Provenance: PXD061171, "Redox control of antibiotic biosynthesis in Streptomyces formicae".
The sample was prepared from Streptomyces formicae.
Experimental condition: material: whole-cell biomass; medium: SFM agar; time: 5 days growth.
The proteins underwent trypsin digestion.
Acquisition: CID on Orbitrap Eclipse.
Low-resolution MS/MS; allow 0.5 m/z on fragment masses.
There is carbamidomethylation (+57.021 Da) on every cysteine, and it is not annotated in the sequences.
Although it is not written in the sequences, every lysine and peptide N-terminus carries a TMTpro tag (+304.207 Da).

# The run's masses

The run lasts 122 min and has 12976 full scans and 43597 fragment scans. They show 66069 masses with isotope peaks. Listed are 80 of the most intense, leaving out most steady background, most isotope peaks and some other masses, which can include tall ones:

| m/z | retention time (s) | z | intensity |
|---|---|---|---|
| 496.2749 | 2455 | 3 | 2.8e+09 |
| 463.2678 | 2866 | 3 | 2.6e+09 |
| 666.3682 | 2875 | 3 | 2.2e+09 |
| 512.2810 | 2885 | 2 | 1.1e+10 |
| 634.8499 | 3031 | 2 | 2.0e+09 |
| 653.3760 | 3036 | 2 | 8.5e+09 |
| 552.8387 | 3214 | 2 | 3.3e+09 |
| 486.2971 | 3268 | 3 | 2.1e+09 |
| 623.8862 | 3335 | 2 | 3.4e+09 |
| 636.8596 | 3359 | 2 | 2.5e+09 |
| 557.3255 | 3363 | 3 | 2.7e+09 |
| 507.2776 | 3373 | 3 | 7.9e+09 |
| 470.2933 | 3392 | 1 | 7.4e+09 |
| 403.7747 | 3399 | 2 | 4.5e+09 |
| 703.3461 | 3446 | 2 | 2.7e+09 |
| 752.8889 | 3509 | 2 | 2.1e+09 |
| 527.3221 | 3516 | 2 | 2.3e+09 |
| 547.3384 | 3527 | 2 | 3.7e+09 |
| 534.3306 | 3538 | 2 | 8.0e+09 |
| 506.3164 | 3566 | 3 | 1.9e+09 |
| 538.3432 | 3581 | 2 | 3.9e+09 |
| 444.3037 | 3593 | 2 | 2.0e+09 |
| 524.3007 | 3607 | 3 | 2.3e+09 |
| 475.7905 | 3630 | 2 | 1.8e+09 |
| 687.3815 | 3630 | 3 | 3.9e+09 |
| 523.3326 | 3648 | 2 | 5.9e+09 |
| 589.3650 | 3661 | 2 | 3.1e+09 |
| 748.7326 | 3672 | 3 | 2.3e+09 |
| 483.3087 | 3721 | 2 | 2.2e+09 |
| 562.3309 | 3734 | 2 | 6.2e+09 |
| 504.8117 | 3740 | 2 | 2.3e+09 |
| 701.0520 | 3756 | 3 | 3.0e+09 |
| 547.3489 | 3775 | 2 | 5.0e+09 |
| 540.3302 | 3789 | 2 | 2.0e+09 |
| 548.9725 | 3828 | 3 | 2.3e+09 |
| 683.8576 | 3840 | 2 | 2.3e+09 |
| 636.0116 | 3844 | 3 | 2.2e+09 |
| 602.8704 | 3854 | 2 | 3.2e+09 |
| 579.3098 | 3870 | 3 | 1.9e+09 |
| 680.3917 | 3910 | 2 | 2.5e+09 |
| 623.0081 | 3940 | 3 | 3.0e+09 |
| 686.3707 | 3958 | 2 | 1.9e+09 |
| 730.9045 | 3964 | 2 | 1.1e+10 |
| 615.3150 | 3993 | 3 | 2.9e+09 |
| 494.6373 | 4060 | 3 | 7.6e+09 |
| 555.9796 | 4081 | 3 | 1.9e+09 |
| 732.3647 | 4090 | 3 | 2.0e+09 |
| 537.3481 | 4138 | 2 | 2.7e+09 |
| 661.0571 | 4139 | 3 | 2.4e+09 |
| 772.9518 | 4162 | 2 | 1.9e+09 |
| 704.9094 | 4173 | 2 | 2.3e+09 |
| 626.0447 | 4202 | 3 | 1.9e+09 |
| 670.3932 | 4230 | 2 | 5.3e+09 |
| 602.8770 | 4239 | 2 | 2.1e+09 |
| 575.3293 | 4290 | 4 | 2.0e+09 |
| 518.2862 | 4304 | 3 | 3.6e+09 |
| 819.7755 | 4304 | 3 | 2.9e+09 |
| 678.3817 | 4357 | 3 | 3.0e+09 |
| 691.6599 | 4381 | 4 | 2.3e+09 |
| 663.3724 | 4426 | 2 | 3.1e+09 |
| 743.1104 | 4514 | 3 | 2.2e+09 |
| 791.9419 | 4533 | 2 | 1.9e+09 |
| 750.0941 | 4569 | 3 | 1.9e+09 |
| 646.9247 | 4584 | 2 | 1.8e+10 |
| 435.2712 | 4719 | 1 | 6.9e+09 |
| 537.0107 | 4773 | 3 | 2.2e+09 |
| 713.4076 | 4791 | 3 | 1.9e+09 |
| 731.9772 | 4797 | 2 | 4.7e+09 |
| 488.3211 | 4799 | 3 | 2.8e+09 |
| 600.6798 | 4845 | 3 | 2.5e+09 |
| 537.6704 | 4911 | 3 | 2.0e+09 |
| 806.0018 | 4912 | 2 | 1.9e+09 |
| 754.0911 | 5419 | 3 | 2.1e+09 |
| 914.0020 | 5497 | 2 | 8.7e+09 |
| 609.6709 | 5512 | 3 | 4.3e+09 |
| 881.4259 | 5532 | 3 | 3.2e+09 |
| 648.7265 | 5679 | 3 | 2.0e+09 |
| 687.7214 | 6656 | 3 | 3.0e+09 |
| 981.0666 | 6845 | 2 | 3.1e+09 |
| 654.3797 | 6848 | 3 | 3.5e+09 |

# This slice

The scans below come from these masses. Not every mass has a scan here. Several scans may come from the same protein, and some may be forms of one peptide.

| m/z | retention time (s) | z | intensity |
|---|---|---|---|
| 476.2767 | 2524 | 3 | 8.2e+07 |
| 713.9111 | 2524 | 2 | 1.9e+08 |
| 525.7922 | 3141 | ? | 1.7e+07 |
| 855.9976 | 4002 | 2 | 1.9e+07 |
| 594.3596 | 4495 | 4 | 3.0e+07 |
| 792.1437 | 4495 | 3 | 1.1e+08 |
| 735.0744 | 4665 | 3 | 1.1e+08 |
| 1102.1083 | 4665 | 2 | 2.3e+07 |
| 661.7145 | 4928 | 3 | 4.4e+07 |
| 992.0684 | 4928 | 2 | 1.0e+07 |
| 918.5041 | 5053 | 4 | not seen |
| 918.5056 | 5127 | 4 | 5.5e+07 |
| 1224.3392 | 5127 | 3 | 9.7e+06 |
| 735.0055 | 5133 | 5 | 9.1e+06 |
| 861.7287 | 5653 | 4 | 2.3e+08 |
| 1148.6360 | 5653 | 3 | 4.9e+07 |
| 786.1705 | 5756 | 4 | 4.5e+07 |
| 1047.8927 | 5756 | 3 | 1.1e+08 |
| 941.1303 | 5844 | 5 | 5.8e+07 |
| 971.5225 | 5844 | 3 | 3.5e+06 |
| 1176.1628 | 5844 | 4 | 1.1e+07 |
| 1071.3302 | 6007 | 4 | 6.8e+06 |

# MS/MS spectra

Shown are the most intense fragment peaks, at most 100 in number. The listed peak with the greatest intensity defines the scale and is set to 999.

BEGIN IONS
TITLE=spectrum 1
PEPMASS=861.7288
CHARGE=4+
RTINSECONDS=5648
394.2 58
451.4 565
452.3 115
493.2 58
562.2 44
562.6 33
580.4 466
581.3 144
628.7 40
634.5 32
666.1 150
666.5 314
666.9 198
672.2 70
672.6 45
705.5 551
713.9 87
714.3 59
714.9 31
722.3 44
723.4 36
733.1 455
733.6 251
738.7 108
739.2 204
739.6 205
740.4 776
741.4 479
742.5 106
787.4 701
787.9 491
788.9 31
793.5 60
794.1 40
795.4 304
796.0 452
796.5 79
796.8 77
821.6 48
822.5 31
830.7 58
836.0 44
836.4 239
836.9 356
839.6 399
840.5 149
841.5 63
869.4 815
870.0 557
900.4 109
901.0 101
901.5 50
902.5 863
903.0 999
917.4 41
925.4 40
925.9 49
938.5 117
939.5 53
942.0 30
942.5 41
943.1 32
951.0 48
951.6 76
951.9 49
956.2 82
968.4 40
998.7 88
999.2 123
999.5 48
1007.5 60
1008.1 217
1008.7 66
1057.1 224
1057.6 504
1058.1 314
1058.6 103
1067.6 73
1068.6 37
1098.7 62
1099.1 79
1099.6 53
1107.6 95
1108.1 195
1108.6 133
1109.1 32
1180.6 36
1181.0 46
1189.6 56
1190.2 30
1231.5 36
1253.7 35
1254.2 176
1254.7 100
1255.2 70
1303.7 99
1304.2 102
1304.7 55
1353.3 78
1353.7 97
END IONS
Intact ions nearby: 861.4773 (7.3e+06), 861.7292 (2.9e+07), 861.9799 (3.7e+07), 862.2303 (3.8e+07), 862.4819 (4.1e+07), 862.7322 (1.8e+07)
Assigned peaks: 451.4 -> y1+, 452.3 -> y1+ 13C, 580.4 -> y2+, 581.3 -> y2+ 13C, 666.5 -> y8++, 713.9 -> b8++, 740.4 -> y3+, 741.4 -> y3+ 13C, 795.4 -> b9++, 821.6 -> y4-H2O+, 839.6 -> y4+, 840.5 -> y4+ 13C, 901.0 -> b11++, 938.5 -> y5+, 939.5 -> y5+ 13C, 951.0 -> b12++, 998.7 -> b13-H2O++, 1057.6 -> b14++, 1067.6 -> y6+, 1068.6 -> y6+ 13C, 1108.1 -> b15++, 1303.7 -> b18++
Candidate: YKPTAEGAYPITLVTYEVVCEK (prob. 0.99)
Source protein: Phosphate-binding protein (KY5_3809, A0A291QBG6)

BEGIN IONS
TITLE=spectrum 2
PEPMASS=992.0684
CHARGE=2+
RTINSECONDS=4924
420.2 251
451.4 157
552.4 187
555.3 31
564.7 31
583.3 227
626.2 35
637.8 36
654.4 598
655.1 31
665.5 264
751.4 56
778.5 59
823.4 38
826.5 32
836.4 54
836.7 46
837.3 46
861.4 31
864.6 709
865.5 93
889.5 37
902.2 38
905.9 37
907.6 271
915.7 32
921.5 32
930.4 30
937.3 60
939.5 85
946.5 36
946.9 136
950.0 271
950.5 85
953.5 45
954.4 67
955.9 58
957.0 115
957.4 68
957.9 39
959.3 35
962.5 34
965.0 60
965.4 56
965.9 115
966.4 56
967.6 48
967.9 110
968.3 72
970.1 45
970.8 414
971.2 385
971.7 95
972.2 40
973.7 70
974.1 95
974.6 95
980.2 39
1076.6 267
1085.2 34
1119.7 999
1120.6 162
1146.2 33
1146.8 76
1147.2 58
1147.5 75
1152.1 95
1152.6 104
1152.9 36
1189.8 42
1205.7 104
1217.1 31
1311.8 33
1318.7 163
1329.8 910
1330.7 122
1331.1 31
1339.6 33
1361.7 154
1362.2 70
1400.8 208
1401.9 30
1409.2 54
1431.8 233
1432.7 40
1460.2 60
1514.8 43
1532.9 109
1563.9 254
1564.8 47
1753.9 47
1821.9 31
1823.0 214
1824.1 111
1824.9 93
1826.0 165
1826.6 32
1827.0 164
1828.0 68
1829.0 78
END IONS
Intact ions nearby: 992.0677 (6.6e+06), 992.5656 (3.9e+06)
Assigned peaks: 420.2 -> b1+, 451.4 -> y1+, 552.4 -> y2+, 555.3 -> a2+, 583.3 -> b2+, 654.4 -> b3+, 665.5 -> y3+ or y9++, 751.4 -> b4+, 778.5 -> y4+, 864.6 -> b5+, 865.5 -> b5+ 13C, 889.5 -> y5-H2O+, 907.6 -> y5+, 1076.6 -> b7+, 1119.7 -> y7+, 1120.6 -> y7+ 13C, 1205.7 -> b8+, 1311.8 -> y9-H2O+, 1318.7 -> b9+, 1329.8 -> y9+, 1330.7 -> y9+ 13C, 1400.8 -> y10+, 1401.9 -> y10+ 13C, 1431.8 -> b10+, 1432.7 -> b10+ 13C, 1514.8 -> b11-H2O+, 1532.9 -> b11+, 1563.9 -> y11+, 1564.8 -> y11+ 13C
Candidate: DYAPIPDEIITK (prob. 0.99)
Source protein: Phosphate-binding protein (KY5_3809, A0A291QBG6)

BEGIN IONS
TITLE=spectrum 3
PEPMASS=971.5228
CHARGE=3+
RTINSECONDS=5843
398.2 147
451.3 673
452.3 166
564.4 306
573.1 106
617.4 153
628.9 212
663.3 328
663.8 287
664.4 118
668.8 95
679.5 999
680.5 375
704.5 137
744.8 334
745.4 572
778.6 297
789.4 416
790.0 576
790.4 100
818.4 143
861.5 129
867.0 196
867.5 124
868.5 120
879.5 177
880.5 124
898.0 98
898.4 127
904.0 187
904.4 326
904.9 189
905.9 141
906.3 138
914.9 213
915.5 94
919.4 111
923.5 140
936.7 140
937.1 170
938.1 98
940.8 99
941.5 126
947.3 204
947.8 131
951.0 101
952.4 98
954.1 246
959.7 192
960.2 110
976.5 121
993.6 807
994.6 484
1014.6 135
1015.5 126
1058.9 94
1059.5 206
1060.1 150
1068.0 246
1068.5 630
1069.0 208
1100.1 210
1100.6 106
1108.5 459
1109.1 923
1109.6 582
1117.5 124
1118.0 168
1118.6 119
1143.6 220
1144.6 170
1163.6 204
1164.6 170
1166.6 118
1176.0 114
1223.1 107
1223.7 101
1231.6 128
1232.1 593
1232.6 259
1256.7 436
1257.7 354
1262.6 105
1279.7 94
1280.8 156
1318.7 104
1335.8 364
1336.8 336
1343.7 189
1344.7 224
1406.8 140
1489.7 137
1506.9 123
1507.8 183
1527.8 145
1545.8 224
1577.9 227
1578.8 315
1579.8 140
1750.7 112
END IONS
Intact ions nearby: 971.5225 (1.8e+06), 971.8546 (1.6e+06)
Assigned peaks: 451.3 -> y1+, 452.3 -> y1+ 13C, 564.4 -> y2+, 617.4 -> b4+, 679.5 -> y3+, 680.5 -> y3+ 13C, 704.5 -> b5+, 778.6 -> y4+, 789.4 -> b12++, 818.4 -> b13++, 867.5 -> b6+, 879.5 -> y5+, 880.5 -> y5+ 13C, 904.4 -> b15++, 993.6 -> y6+, 994.6 -> y6+ 13C, 1014.6 -> b7+, 1068.5 -> b18++, 1108.5 -> b19-H2O++, 1117.5 -> b19++, 1143.6 -> b8+, 1144.6 -> b8+ 13C, 1163.6 -> y8+, 1164.6 -> y8+ 13C, 1232.1 -> b21++, 1256.7 -> b9+, 1257.7 -> b9+ 13C, 1335.8 -> y10+, 1336.8 -> y10+ 13C, 1343.7 -> b10+, 1406.8 -> y11+, 1506.9 -> b11+, 1577.9 -> b12+
Candidate: AGAISYFELSYAGDGINTVDLK (prob. 0.99)
Source protein: Phosphate-binding protein (KY5_3809, A0A291QBG6)

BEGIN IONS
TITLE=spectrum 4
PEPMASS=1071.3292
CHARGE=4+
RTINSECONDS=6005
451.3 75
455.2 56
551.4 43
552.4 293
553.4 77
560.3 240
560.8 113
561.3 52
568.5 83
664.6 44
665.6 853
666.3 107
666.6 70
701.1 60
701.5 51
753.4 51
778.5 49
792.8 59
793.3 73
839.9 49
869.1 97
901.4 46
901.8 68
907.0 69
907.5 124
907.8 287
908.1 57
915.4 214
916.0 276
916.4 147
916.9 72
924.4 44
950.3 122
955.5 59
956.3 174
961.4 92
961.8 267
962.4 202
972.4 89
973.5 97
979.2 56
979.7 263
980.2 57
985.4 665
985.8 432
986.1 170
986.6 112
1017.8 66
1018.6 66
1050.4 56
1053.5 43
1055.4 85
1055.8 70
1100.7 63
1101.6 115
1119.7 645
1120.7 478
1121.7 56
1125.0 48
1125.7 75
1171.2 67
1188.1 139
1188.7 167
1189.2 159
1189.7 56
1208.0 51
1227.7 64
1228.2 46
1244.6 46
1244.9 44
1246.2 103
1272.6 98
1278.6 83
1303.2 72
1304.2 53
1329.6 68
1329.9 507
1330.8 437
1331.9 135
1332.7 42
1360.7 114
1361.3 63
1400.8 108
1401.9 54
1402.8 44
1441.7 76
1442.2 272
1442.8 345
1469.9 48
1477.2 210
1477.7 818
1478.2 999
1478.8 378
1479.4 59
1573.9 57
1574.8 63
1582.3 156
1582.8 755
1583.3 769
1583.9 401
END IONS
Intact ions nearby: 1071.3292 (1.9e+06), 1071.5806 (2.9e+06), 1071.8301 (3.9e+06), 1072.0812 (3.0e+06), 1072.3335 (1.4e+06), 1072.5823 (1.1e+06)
Relative to scan 2, the neutral mass is about 2299.17 Da heavier. Recurring here: that scan's y2+, y7+, y9+ and y10+.
Assigned peaks: 552.4 -> y2+, 553.4 -> y2+ 13C, 560.3 -> y7++, 665.6 -> y3+, 701.1 -> y10++, 753.4 -> b4+, 972.4 -> b15++, 1100.7 -> b7+, 1119.7 -> y7+, 1120.7 -> y7+ 13C, 1188.1 -> b16++, 1329.9 -> y9+, 1330.8 -> y9+ 13C, 1400.8 -> y10+, 1401.9 -> y10+ 13C, 1442.2 -> b20++, 1477.7 -> b21++, 1582.8 -> b23++
Candidate: SFLTYIASEDGQNVLKDNDYAPIPDEIITK (prob. 0.90)
Source protein: Phosphate-binding protein (KY5_3809, A0A291QBG6)

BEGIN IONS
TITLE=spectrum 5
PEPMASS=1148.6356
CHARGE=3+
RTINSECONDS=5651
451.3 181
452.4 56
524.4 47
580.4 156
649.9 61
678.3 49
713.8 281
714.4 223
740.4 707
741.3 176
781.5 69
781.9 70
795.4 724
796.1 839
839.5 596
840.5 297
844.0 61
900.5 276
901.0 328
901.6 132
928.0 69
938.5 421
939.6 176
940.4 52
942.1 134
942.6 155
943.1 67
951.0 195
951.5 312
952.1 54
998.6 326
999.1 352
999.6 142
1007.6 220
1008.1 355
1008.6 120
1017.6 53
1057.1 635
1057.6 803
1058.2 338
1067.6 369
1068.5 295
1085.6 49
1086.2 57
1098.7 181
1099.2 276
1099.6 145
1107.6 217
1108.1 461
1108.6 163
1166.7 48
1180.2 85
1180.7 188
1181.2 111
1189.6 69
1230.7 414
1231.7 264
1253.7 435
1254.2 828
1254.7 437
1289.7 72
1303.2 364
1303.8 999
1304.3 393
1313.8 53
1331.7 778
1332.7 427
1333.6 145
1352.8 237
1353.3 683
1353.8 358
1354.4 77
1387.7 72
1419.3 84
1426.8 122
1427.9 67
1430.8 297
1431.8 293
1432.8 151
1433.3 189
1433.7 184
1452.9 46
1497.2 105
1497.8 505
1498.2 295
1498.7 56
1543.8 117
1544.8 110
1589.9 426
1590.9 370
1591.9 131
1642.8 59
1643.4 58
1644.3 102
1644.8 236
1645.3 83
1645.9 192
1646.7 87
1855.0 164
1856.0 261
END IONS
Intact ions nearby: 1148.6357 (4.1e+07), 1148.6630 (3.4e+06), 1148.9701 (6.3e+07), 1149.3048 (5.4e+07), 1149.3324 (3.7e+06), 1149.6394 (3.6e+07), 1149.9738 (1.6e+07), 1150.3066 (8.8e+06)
The same neutral mass as scan 1, in a different charge state and at about the same time. Recurring here: scan 1's b14++, b15++, y1+, y2+, y3+, y4+, y5+ and y6+.
Assigned peaks: 451.3 -> y1+, 452.4 -> y1+ 13C, 580.4 -> y2+, 649.9 -> b6++, 713.8 -> b8++, 740.4 -> y3+, 741.3 -> y3+ 13C, 795.4 -> b9++, 839.5 -> y4+, 840.5 -> y4+ 13C, 844.0 -> b10++, 901.0 -> b11++, 928.0 -> y13++, 938.5 -> y5+, 939.6 -> y5+ 13C, 942.1 -> b12-H2O++, 951.5 -> b12++, 998.6 -> b13-H2O++, 1007.6 -> b13++, 1057.6 -> b14++, 1067.6 -> y6+, 1068.5 -> y6+ 13C, 1098.7 -> b4+, 1108.1 -> b15++, 1180.2 -> b16-H2O++, 1230.7 -> y7+, 1231.7 -> y7+ 13C, 1253.7 -> b17++, 1303.2 -> b18++, 1313.8 -> y8-H2O+, 1331.7 -> y8+, 1332.7 -> y8+ 13C, 1353.3 -> b19++, 1426.8 -> b8+, 1427.9 -> b8+ 13C, 1430.8 -> y9+, 1431.8 -> y9+ 13C, 1433.3 -> b20++, 1497.8 -> b21++, 1543.8 -> y10+, 1544.8 -> y10+ 13C, 1589.9 -> b9+, 1590.9 -> b9+ 13C, 1644.8 -> y11+, 1855.0 -> y13+
Candidate: YKPTAEGAYPITLVTYEVVCEK (prob. 0.99)
Source protein: Phosphate-binding protein (KY5_3809, A0A291QBG6)

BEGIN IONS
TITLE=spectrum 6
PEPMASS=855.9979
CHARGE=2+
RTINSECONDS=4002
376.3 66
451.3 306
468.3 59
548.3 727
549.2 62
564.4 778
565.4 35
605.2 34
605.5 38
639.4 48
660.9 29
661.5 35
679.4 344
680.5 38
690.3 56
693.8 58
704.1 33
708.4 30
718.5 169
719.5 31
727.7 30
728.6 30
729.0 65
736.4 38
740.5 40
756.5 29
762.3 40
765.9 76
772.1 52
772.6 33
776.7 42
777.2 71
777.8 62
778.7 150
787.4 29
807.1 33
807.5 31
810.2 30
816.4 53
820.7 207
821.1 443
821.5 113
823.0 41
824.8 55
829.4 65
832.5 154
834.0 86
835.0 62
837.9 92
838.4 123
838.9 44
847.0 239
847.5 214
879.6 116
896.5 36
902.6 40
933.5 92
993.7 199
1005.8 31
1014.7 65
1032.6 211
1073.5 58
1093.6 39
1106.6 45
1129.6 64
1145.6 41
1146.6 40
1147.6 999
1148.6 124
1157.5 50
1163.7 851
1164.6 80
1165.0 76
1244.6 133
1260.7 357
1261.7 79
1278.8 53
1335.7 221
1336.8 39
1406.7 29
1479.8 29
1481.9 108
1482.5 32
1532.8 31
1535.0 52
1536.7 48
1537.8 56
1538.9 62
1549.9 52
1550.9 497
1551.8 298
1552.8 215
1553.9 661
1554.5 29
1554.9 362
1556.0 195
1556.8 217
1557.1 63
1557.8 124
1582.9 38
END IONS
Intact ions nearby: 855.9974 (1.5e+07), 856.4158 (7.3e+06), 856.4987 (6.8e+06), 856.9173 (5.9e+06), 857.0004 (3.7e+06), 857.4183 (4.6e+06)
Compared with scan 3, the neutral mass is about 1201.57 Da lighter. Recurring here: scan 3's y1+, y2+, y3+, y4+, y5+, y6+, y8+ and y10+. Moved by the same mass: scan 3's b12+ to 376.3 (b1+ here).
Assigned peaks: 376.3 -> b1+, 451.3 -> y1+, 548.3 -> b3+, 549.2 -> b3+ 13C, 564.4 -> y2+, 565.4 -> y2+ 13C, 661.5 -> y3-H2O+, 679.4 -> y3+, 680.5 -> y3+ 13C, 718.5 -> b5+, 719.5 -> b5+ 13C, 778.7 -> y4+, 832.5 -> b6+, 847.0 -> p-H2O++, 879.6 -> y5+, 933.5 -> b7+, 993.7 -> y6+, 1014.7 -> b8-H2O+, 1032.6 -> b8+, 1106.6 -> y7+, 1129.6 -> b9-H2O+, 1147.6 -> b9+, 1148.6 -> b9+ 13C, 1163.7 -> y8+, 1164.6 -> y8+ 13C, 1260.7 -> b10+, 1278.8 -> y9+, 1335.7 -> y10+, 1336.8 -> y10+ 13C
Candidate: AGDGINTVDLK (prob. 0.99)
Source protein: Phosphate-binding protein (KY5_3809, A0A291QBG6)

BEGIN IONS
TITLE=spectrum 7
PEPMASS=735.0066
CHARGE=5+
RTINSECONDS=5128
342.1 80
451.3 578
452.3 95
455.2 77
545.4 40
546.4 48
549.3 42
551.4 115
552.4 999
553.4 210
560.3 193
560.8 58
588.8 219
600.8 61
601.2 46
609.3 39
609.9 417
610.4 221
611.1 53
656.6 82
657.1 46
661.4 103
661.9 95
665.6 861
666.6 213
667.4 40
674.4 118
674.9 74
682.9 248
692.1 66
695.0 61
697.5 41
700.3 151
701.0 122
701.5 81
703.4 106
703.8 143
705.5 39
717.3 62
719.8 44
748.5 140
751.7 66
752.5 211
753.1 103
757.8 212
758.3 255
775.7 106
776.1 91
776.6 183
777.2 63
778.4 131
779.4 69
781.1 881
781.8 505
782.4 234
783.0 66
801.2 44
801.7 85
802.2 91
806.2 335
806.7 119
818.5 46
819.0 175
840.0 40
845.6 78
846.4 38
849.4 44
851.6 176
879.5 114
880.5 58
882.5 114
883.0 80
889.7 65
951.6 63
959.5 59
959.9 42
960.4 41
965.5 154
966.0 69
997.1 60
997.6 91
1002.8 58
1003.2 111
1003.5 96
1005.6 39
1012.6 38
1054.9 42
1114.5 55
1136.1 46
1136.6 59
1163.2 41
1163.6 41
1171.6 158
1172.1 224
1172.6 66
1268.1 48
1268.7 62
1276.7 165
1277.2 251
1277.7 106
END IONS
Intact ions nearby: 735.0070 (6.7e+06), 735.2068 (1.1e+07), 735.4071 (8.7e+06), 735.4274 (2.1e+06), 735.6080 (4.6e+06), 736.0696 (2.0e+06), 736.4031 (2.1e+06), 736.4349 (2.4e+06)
Relative to scan 4, this peptide measures about 611.29 Da lighter. The peaks in common include that scan's y2+ and y3+. Shifted by that mass, divided by the ion's charge: that scan's b16++ to 882.5 (b11++ here), b20++ to 1136.1 (b15++ here), b21++ to 1171.6 (b16++ here).
Assigned peaks: 451.3 -> y1+, 452.3 -> y1+ 13C, 552.4 -> y2+, 553.4 -> y2+ 13C, 560.3 -> y7++ or b8++, 609.9 -> b9++, 665.6 -> y3+, 666.6 -> y3+ 13C, 705.5 -> b4+, 778.4 -> y4+, 779.4 -> y4+ 13C, 781.1 -> y15+++, 840.0 -> y12++, 882.5 -> b11++, 997.1 -> b13++, 1136.1 -> b15++, 1171.6 -> b16++, 1276.7 -> b18++ or y17++
Candidate: IASEDGQNVLKDNDYAPIPDEIITK (prob. 0.99)
Source protein: Phosphate-binding protein (KY5_3809, A0A291QBG6)

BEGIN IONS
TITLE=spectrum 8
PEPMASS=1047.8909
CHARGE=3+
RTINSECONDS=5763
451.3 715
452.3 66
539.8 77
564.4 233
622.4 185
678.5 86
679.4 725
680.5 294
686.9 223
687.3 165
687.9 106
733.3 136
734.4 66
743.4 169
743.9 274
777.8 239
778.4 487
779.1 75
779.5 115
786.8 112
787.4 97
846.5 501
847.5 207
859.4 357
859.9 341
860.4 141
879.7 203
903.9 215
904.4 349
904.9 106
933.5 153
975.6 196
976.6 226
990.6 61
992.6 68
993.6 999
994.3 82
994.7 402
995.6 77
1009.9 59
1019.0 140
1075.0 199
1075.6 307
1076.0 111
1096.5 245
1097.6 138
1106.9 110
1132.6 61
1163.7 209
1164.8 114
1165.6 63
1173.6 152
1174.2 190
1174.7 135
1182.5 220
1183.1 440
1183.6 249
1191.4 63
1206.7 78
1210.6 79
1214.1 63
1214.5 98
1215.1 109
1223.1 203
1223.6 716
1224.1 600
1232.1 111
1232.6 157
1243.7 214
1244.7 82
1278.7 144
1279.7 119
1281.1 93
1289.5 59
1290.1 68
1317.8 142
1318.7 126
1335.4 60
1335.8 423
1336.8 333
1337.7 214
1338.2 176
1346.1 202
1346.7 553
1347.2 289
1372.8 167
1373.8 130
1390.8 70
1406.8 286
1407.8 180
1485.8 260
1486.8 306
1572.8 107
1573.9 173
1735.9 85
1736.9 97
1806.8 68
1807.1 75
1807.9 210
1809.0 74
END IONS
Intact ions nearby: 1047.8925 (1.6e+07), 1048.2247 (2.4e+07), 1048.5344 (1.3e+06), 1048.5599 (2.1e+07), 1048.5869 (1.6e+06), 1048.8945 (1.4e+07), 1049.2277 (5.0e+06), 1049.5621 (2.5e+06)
Relative to scan 3, this peptide measures about 229.10 Da heavier. The peaks in common include scan 3's y2+, y3+, y4+, y5+, y6+, y8+, y10+ and y11+. Shifted by that mass: that scan's b4+ to 846.5 (b6+ here), b5+ to 933.5 (b7+ here), b7+ to 1243.7 (b9+ here), b8+ to 1372.8 (b10+ here), b9+ to 1485.8 (b11+ here).
Assigned peaks: 451.3 -> y1+, 452.3 -> y1+ 13C, 564.4 -> y2+, 679.4 -> y3+, 680.5 -> y3+ 13C, 778.4 -> y4+, 786.8 -> b12++, 846.5 -> b6+, 847.5 -> b6+ 13C, 859.4 -> b13-H2O++, 879.7 -> y5+, 904.4 -> b14++, 933.5 -> b7+, 975.6 -> y6-H2O+, 976.6 -> y6-NH3+, 993.6 -> y6+, 1075.0 -> b18++, 1163.7 -> y8+, 1164.8 -> y8+ 13C, 1173.6 -> b20-H2O++, 1183.1 -> b20++, 1223.1 -> b21-H2O++, 1243.7 -> b9+, 1244.7 -> b9+ 13C, 1278.7 -> y9+, 1279.7 -> y9+ 13C, 1317.8 -> y10-H2O+, 1335.8 -> y10+, 1336.8 -> y10+ 13C, 1346.7 -> b23++, 1372.8 -> b10+, 1373.8 -> b10+ 13C, 1406.8 -> y11+, 1407.8 -> y11+ 13C, 1485.8 -> b11+, 1572.8 -> b12+, 1735.9 -> b13+, 1736.9 -> b13+ 13C, 1807.1 -> b14+
Candidate: QTAGAISYFELSYAGDGINTVDLK (prob. 0.99)
Source protein: Phosphate-binding protein (KY5_3809, A0A291QBG6)

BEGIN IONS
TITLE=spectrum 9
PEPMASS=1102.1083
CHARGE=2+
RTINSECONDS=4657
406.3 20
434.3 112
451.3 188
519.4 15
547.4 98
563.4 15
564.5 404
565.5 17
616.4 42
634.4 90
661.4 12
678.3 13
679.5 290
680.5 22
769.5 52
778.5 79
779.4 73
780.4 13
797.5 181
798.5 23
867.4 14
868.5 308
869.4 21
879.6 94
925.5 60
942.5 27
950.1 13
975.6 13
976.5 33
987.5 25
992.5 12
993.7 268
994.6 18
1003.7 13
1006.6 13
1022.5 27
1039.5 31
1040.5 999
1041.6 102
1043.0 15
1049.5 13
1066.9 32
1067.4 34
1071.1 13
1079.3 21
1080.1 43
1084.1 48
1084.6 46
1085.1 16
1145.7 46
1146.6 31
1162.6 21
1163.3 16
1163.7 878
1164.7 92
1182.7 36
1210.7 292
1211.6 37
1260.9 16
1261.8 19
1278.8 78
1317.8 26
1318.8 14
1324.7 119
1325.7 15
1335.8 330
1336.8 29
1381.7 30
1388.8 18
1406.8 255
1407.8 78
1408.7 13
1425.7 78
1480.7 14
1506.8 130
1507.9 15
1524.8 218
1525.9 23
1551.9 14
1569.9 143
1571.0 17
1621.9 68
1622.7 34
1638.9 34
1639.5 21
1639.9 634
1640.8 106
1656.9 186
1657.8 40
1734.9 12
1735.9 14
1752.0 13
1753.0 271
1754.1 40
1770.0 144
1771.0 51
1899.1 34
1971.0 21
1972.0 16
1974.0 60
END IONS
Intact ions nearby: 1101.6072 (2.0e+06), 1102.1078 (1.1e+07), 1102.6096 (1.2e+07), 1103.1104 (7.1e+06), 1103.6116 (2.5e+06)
Compared with scan 6, the neutral mass is about 492.22 Da heavier. Recurring here: scan 6's y2+, y3+, y4+, y5+, y6+, y8+, y9+ and y10+. Moved by the same mass: scan 6's b1+ to 868.5 (b5+ here), b3+ to 1040.5 (b7+ here), b5+ to 1210.7 (b9+ here), b6+ to 1324.7 (b10+ here), b7+ to 1425.7 (b11+ here).
Assigned peaks: 406.3 -> a1+, 434.3 -> b1+, 451.3 -> y1+, 519.4 -> a2+, 547.4 -> b2+, 564.5 -> y2+, 565.5 -> y2+ 13C, 616.4 -> b3-H2O+, 634.4 -> b3+, 679.5 -> y3+, 680.5 -> y3+ 13C, 769.5 -> a4+, 778.5 -> y4+, 797.5 -> b4+, 798.5 -> b4+ 13C, 868.5 -> b5+, 869.4 -> b5+ 13C, 879.6 -> y5+, 925.5 -> b6+, 976.5 -> y6-NH3+, 993.7 -> y6+, 994.6 -> y6+ 13C, 1022.5 -> b7-H2O+, 1040.5 -> b7+, 1041.6 -> b7+ 13C, 1145.7 -> y8-H2O+, 1163.7 -> y8+, 1164.7 -> y8+ 13C, 1182.7 -> a9+, 1210.7 -> b9+, 1211.6 -> b9+ 13C, 1278.8 -> y9+, 1317.8 -> y10-H2O+, 1324.7 -> b10+, 1325.7 -> b10+ 13C, 1335.8 -> y10+, 1336.8 -> y10+ 13C, 1406.8 -> y11+, 1425.7 -> b11+, 1506.8 -> b12-H2O+, 1524.8 -> b12+, 1525.9 -> b12+ 13C, 1569.9 -> y12+, 1571.0 -> y12+ 13C, 1621.9 -> b13-H2O+, 1638.9 -> y13-H2O+, 1639.9 -> b13+, 1640.8 -> b13+ 13C, 1656.9 -> y13+, 1657.8 -> y13+ 13C, 1734.9 -> b14-H2O+, 1753.0 -> b14+, 1754.1 -> b14+ 13C, 1770.0 -> y14+, 1771.0 -> y14+ 13C
Candidate: ELSYAGDGINTVDLK (prob. 0.99)
Source protein: Phosphate-binding protein (KY5_3809, A0A291QBG6)

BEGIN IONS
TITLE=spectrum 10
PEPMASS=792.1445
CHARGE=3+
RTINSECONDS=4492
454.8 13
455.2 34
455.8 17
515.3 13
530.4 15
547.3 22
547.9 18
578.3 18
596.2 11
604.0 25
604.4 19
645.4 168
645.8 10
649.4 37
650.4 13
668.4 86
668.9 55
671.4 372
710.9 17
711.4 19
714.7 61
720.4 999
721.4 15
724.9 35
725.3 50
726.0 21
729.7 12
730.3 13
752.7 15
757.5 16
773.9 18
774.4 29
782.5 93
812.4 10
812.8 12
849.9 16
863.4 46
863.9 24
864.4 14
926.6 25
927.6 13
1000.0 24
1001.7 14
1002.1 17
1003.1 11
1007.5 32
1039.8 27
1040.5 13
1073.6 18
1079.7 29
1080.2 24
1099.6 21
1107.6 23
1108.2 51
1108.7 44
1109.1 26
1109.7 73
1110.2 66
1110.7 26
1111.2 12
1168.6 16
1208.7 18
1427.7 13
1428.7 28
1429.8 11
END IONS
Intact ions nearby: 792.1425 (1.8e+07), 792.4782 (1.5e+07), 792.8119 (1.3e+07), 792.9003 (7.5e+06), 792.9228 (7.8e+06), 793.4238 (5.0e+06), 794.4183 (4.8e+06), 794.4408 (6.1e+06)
Assigned peaks: 547.3 -> b5++, 604.0 -> b6++, 649.4 -> y3+, 650.4 -> y3+ 13C, 720.4 -> b11+++, 863.4 -> b10++, 926.6 -> y5+, 927.6 -> y5+ 13C, 1039.8 -> y6+, 1079.7 -> b11++
Candidate: GKDLALELNYKPT (prob. 0.90)
Source protein: Phosphate-binding protein (KY5_3809, A0A291QBG6)

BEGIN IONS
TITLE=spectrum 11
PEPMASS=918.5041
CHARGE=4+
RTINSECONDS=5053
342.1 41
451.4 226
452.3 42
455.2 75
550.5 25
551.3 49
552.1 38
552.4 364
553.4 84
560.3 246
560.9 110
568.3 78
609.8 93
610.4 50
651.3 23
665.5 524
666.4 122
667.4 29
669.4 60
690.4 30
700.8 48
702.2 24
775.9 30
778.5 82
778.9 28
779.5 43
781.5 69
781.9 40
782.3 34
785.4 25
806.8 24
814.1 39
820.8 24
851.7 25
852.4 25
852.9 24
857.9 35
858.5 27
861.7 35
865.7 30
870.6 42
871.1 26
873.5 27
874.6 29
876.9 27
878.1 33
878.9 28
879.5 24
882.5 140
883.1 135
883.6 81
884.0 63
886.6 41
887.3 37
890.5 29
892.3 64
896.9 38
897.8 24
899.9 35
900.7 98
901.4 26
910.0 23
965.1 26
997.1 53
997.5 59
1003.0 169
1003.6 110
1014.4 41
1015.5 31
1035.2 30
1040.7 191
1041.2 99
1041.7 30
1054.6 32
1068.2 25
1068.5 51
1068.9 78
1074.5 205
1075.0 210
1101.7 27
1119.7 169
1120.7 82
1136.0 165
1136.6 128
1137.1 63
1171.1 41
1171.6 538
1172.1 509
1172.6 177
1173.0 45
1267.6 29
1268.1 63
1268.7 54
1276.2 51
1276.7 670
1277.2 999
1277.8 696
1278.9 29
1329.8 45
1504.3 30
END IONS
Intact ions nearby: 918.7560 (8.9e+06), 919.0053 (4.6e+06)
Same neutral mass as scan 7, in a different charge state. Recurring here: scan 7's b11++, b13++, b15++, b16++, y1+, y2+, y3+ and y4+.
Assigned peaks: 451.4 -> y1+, 452.3 -> y1+ 13C, 552.4 -> y2+, 553.4 -> y2+ 13C, 560.3 -> y7++ or b8++, 609.8 -> b9++, 665.5 -> y3+, 666.4 -> y3+ 13C, 778.5 -> y4+, 882.5 -> b11++, 997.1 -> b13++, 1054.6 -> b14++, 1119.7 -> y7+, 1120.7 -> y7+ 13C, 1136.0 -> b15++, 1171.6 -> b16++, 1276.7 -> b18++ or y17++, 1329.8 -> y9+
Candidate: IASEDGQNVLKDNDYAPIPDEIITK (prob. 0.99)
Source protein: Phosphate-binding protein (KY5_3809, A0A291QBG6)

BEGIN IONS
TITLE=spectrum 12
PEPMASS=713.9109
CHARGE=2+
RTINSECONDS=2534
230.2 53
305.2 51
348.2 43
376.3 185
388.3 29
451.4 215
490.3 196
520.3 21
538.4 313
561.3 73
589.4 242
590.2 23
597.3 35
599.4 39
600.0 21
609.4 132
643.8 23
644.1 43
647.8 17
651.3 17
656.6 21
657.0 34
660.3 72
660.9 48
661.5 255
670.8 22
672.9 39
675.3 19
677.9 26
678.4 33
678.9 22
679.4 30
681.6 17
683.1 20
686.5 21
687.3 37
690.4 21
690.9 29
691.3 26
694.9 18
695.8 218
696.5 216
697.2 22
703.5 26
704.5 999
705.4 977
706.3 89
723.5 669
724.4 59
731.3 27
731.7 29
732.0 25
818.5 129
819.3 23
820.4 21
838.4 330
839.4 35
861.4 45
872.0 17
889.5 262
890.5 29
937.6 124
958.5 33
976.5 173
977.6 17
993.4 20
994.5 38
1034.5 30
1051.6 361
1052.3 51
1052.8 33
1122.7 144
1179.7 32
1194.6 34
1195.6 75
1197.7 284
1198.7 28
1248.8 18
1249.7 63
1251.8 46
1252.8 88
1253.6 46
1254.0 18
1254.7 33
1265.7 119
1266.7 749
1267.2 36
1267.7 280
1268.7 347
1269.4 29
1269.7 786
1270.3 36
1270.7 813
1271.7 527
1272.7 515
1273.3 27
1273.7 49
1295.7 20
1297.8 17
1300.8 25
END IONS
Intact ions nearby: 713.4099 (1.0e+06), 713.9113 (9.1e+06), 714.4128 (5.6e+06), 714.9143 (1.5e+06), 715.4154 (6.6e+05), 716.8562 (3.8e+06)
Assigned peaks: 348.2 -> a1+, 376.3 -> b1+, 451.4 -> y1+, 490.3 -> b2+, 520.3 -> y2-H2O+, 538.4 -> y2+, 561.3 -> a3+, 589.4 -> b3+, 590.2 -> b3+ 13C, 609.4 -> y3+, 686.5 -> b4-H2O+, 723.5 -> y4+, 724.4 -> y4+ 13C, 818.5 -> b5+, 819.3 -> b5+ 13C, 838.4 -> y5+, 839.4 -> y5+ 13C, 889.5 -> b6+, 890.5 -> b6+ 13C, 937.6 -> y6+, 958.5 -> b7-H2O+, 976.5 -> b7+, 977.6 -> b7+ 13C, 1034.5 -> y7-NH3+, 1051.6 -> y7+
Candidate: ANVDNASK (prob. 0.99)
Source protein: Phosphate-binding protein (KY5_3809, A0A291QBG6)

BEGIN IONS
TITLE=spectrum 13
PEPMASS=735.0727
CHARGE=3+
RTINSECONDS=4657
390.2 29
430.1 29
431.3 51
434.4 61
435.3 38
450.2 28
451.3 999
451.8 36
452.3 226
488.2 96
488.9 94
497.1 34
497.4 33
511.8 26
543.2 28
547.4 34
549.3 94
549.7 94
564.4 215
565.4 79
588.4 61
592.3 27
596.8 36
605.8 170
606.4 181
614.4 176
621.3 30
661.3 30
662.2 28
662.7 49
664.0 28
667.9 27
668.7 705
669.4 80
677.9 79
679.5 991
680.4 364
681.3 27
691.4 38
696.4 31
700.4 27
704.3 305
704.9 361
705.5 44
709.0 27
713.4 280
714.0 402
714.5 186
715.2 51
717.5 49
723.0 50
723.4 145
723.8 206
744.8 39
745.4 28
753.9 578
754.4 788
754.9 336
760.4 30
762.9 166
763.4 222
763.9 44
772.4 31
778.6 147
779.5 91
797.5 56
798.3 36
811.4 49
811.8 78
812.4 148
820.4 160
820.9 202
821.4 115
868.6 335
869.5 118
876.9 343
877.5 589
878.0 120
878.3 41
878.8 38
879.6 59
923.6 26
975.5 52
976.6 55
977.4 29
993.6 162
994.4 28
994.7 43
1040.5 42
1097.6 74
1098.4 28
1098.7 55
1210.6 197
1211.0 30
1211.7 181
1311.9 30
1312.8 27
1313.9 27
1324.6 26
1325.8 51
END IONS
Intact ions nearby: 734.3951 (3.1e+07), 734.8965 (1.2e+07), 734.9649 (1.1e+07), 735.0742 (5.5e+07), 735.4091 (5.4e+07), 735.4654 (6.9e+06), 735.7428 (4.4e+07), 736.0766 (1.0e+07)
The same neutral mass as scan 9, at another charge and at about the same time. Recurring here: scan 9's b9+, b10+, y1+, y2+, y3+, y4+, y5+ and y6+.
Assigned peaks: 451.3 -> y1+, 549.3 -> b8++, 564.4 -> y2+, 565.4 -> y2+ 13C, 605.8 -> b9++, 606.4 -> a3+, 668.7 -> y10++, 679.5 -> y3+, 680.4 -> y3+ 13C, 704.3 -> y11++ or b11-H2O++, 713.4 -> b11++, 753.9 -> b12-H2O++, 763.4 -> b12++, 778.6 -> y4+, 779.5 -> y4+ 13C, 797.5 -> b4+, 798.3 -> b4+ 13C, 876.9 -> b14++, 879.6 -> y5+, 975.5 -> y6-H2O+, 976.6 -> y6-NH3+, 977.4 -> y6-NH3+ 13C, 993.6 -> y6+, 994.4 -> y6+ 13C, 1040.5 -> b7+, 1097.6 -> b8+, 1098.4 -> b8+ 13C, 1210.6 -> b9+, 1324.6 -> b10+
Candidate: ELSYAGDGINTVDLK (prob. 0.99)
Source protein: Phosphate-binding protein (KY5_3809, A0A291QBG6)

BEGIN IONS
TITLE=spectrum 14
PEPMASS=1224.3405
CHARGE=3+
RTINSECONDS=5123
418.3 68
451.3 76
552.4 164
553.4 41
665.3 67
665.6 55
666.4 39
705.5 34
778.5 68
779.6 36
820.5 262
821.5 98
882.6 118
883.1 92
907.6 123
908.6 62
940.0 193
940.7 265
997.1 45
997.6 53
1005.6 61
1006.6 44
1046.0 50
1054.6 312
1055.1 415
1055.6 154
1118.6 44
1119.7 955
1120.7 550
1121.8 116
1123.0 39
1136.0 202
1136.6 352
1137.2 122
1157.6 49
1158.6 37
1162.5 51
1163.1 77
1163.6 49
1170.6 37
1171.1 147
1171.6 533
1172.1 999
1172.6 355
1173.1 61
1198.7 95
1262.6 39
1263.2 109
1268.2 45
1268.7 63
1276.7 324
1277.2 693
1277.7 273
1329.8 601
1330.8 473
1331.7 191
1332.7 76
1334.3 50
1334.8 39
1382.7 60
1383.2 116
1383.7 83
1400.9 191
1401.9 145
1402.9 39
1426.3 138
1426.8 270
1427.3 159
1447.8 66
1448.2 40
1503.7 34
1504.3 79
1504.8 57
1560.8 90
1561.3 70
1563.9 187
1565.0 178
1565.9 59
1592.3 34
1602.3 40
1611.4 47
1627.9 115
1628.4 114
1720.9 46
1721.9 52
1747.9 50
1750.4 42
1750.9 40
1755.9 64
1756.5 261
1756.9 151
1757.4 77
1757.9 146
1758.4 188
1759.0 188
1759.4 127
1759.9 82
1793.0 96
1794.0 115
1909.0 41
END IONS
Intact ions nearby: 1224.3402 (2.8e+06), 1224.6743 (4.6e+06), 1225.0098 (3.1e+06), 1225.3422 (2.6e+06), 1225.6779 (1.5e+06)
The same neutral mass as scan 7, at another charge and at about the same time. Shared peaks include scan 7's b4+, b11++, b13++, b15++, b16++, y1+, y2+ and y4+.
Assigned peaks: 418.3 -> b1+, 451.3 -> y1+, 552.4 -> y2+, 553.4 -> y2+ 13C, 705.5 -> b4+, 778.5 -> y4+, 779.6 -> y4+ 13C, 820.5 -> b5+, 821.5 -> b5+ 13C, 882.6 -> b11++, 907.6 -> y5+, 908.6 -> y5+ 13C, 940.0 -> b12++, 997.1 -> b13++, 1054.6 -> b14++, 1119.7 -> y7+, 1120.7 -> y7+ 13C, 1136.0 -> b15++, 1170.6 -> y15++, 1171.6 -> b16++, 1276.7 -> b18++ or y17++, 1329.8 -> y9+, 1330.8 -> y9+ 13C, 1383.7 -> y10-NH3+, 1400.9 -> y10+, 1401.9 -> y10+ 13C, 1426.3 -> y20++, 1503.7 -> b22++, 1560.8 -> b23++, 1563.9 -> y11+, 1565.0 -> y11+ 13C, 1793.0 -> y13+, 1794.0 -> y13+ 13C
Candidate: IASEDGQNVLKDNDYAPIPDEIITK (prob. 0.99)
Source protein: Phosphate-binding protein (KY5_3809, A0A291QBG6)

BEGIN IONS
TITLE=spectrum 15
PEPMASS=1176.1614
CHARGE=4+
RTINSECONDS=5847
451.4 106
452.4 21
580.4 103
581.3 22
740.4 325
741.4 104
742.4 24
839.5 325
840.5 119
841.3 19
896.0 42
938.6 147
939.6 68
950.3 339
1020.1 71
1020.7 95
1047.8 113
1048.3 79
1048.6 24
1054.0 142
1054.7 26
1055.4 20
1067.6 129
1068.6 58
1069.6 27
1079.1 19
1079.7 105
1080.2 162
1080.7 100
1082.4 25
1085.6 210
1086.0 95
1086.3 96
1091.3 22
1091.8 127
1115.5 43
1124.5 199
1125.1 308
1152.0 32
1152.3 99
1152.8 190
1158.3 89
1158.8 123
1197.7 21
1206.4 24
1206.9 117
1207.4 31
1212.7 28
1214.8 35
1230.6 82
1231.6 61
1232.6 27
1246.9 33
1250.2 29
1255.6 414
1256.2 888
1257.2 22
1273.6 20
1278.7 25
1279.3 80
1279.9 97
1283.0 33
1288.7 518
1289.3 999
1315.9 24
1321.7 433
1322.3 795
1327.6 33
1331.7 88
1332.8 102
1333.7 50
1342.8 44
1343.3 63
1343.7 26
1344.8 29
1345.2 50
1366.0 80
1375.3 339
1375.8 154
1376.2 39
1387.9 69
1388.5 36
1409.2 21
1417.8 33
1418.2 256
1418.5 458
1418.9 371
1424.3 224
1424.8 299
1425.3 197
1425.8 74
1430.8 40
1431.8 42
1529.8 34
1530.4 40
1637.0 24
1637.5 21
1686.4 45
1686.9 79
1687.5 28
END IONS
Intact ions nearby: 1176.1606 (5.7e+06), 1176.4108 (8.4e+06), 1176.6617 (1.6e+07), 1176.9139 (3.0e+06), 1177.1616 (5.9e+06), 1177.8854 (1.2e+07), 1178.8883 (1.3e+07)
Against scan 1, this peptide measures about 1257.73 Da heavier. The peaks in common include that scan's y1+, y2+, y3+, y4+, y5+ and y6+. Shifted by that mass, divided by the ion's charge: scan 1's b8++ to 1342.8 (b17++ here), b9++ to 1424.3 (b18++ here).
Assigned peaks: 451.4 -> y1+, 452.4 -> y1+ 13C, 580.4 -> y2+, 581.3 -> y2+ 13C, 740.4 -> y3+, 741.4 -> y3+ 13C, 839.5 -> y4+, 840.5 -> y4+ 13C, 938.6 -> y5+, 939.6 -> y5+ 13C, 950.3 -> b18+++, 1054.0 -> b21+++, 1067.6 -> y6+, 1068.6 -> y6+ 13C, 1085.6 -> y23+++ or b22-H2O+++, 1124.5 -> b23+++, 1158.3 -> b24+++, 1206.9 -> b6+, 1230.6 -> y7+, 1231.6 -> y7+ 13C, 1255.6 -> b26+++, 1278.7 -> b15++, 1288.7 -> b27+++, 1321.7 -> b28+++, 1331.7 -> y8+, 1342.8 -> b17++, 1418.2 -> b30+++, 1424.3 -> b18++, 1430.8 -> y9+
Candidate: GKDLALELNYKPTAEGAYPITLVTYEVVCEK (prob. 0.99)
Source protein: Phosphate-binding protein (KY5_3809, A0A291QBG6)

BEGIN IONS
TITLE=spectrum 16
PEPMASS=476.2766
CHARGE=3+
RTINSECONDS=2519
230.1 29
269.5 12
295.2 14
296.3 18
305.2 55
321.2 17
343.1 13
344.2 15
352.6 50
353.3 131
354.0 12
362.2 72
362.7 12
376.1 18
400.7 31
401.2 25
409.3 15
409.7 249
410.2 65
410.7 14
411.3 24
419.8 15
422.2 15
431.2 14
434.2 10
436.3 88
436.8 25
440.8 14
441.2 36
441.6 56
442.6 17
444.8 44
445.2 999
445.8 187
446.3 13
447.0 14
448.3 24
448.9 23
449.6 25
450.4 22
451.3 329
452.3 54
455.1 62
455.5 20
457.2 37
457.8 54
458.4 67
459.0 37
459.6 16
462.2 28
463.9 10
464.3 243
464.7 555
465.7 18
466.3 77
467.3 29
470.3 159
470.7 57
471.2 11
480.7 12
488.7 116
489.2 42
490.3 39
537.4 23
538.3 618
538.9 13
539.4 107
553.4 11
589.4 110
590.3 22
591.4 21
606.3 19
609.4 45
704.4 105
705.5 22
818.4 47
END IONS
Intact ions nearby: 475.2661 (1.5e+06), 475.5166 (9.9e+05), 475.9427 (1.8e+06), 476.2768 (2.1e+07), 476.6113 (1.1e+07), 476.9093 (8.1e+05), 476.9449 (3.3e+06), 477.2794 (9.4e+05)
The same neutral mass as scan 12, in a different charge state and at about the same time. The peaks in common include that scan's b3+, b5+, y1+, y2+ and y3+.
Assigned peaks: 362.2 -> y4++, 409.7 -> b5++, 436.3 -> b6-H2O++, 445.2 -> b6++, 451.3 -> y1+, 452.3 -> y1+ 13C, 462.2 -> a2+, 470.3 -> p-H2O+++, 488.7 -> b7++, 538.3 -> y2+, 589.4 -> b3+, 590.3 -> b3+ 13C, 609.4 -> y3+, 704.4 -> b4+, 818.4 -> b5+
Candidate: ANVDNASK (prob. 0.99)
Source protein: Phosphate-binding protein (KY5_3809, A0A291QBG6)

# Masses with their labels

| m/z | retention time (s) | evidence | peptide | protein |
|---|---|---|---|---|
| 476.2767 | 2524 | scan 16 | ANVDNASK | Phosphate-binding protein (A0A291QBG6) |
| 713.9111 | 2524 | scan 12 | ANVDNASK | Phosphate-binding protein (A0A291QBG6) |
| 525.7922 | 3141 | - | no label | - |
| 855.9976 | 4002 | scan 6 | AGDGINTVDLK | Phosphate-binding protein (A0A291QBG6) |
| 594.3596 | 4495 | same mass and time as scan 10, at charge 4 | GKDLALELNYKPT | Phosphate-binding protein (A0A291QBG6) |
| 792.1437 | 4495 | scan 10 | GKDLALELNYKPT | Phosphate-binding protein (A0A291QBG6) |
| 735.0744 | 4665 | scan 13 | ELSYAGDGINTVDLK | Phosphate-binding protein (A0A291QBG6) |
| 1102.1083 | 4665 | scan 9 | ELSYAGDGINTVDLK | Phosphate-binding protein (A0A291QBG6) |
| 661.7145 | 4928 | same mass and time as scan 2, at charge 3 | DYAPIPDEIITK | Phosphate-binding protein (A0A291QBG6) |
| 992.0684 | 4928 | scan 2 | DYAPIPDEIITK | Phosphate-binding protein (A0A291QBG6) |
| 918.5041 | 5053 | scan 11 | IASEDGQNVLKDNDYAPIPDEIITK | Phosphate-binding protein (A0A291QBG6) |
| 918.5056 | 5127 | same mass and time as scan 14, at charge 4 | IASEDGQNVLKDNDYAPIPDEIITK | Phosphate-binding protein (A0A291QBG6) |
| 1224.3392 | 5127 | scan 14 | IASEDGQNVLKDNDYAPIPDEIITK | Phosphate-binding protein (A0A291QBG6) |
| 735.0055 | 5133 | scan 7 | IASEDGQNVLKDNDYAPIPDEIITK | Phosphate-binding protein (A0A291QBG6) |
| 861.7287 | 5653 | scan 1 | YKPTAEGAYPITLVTYEVVCEK | Phosphate-binding protein (A0A291QBG6) |
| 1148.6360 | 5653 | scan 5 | YKPTAEGAYPITLVTYEVVCEK | Phosphate-binding protein (A0A291QBG6) |
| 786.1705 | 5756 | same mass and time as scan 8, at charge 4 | QTAGAISYFELSYAGDGINTVDLK | Phosphate-binding protein (A0A291QBG6) |
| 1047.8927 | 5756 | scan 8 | QTAGAISYFELSYAGDGINTVDLK | Phosphate-binding protein (A0A291QBG6) |
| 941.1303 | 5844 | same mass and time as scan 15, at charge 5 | GKDLALELNYKPTAEGAYPITLVTYEVVCEK | Phosphate-binding protein (A0A291QBG6) |
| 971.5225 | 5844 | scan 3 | AGAISYFELSYAGDGINTVDLK | Phosphate-binding protein (A0A291QBG6) |
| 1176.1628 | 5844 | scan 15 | GKDLALELNYKPTAEGAYPITLVTYEVVCEK | Phosphate-binding protein (A0A291QBG6) |
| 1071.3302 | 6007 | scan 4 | SFLTYIASEDGQNVLKDNDYAPIPDEIITK | Phosphate-binding protein (A0A291QBG6) |

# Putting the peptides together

- Scans 1, 2, 3, 4, 5, 6, 7, 8, 9, 10, 11, 12, 13, 14, 15 and 16: 11 peptides of Phosphate-binding protein (KY5_3809, A0A291QBG6). These scans cover residues 244-267, 276-283, 294-324 and 336-365 of its 374 residues.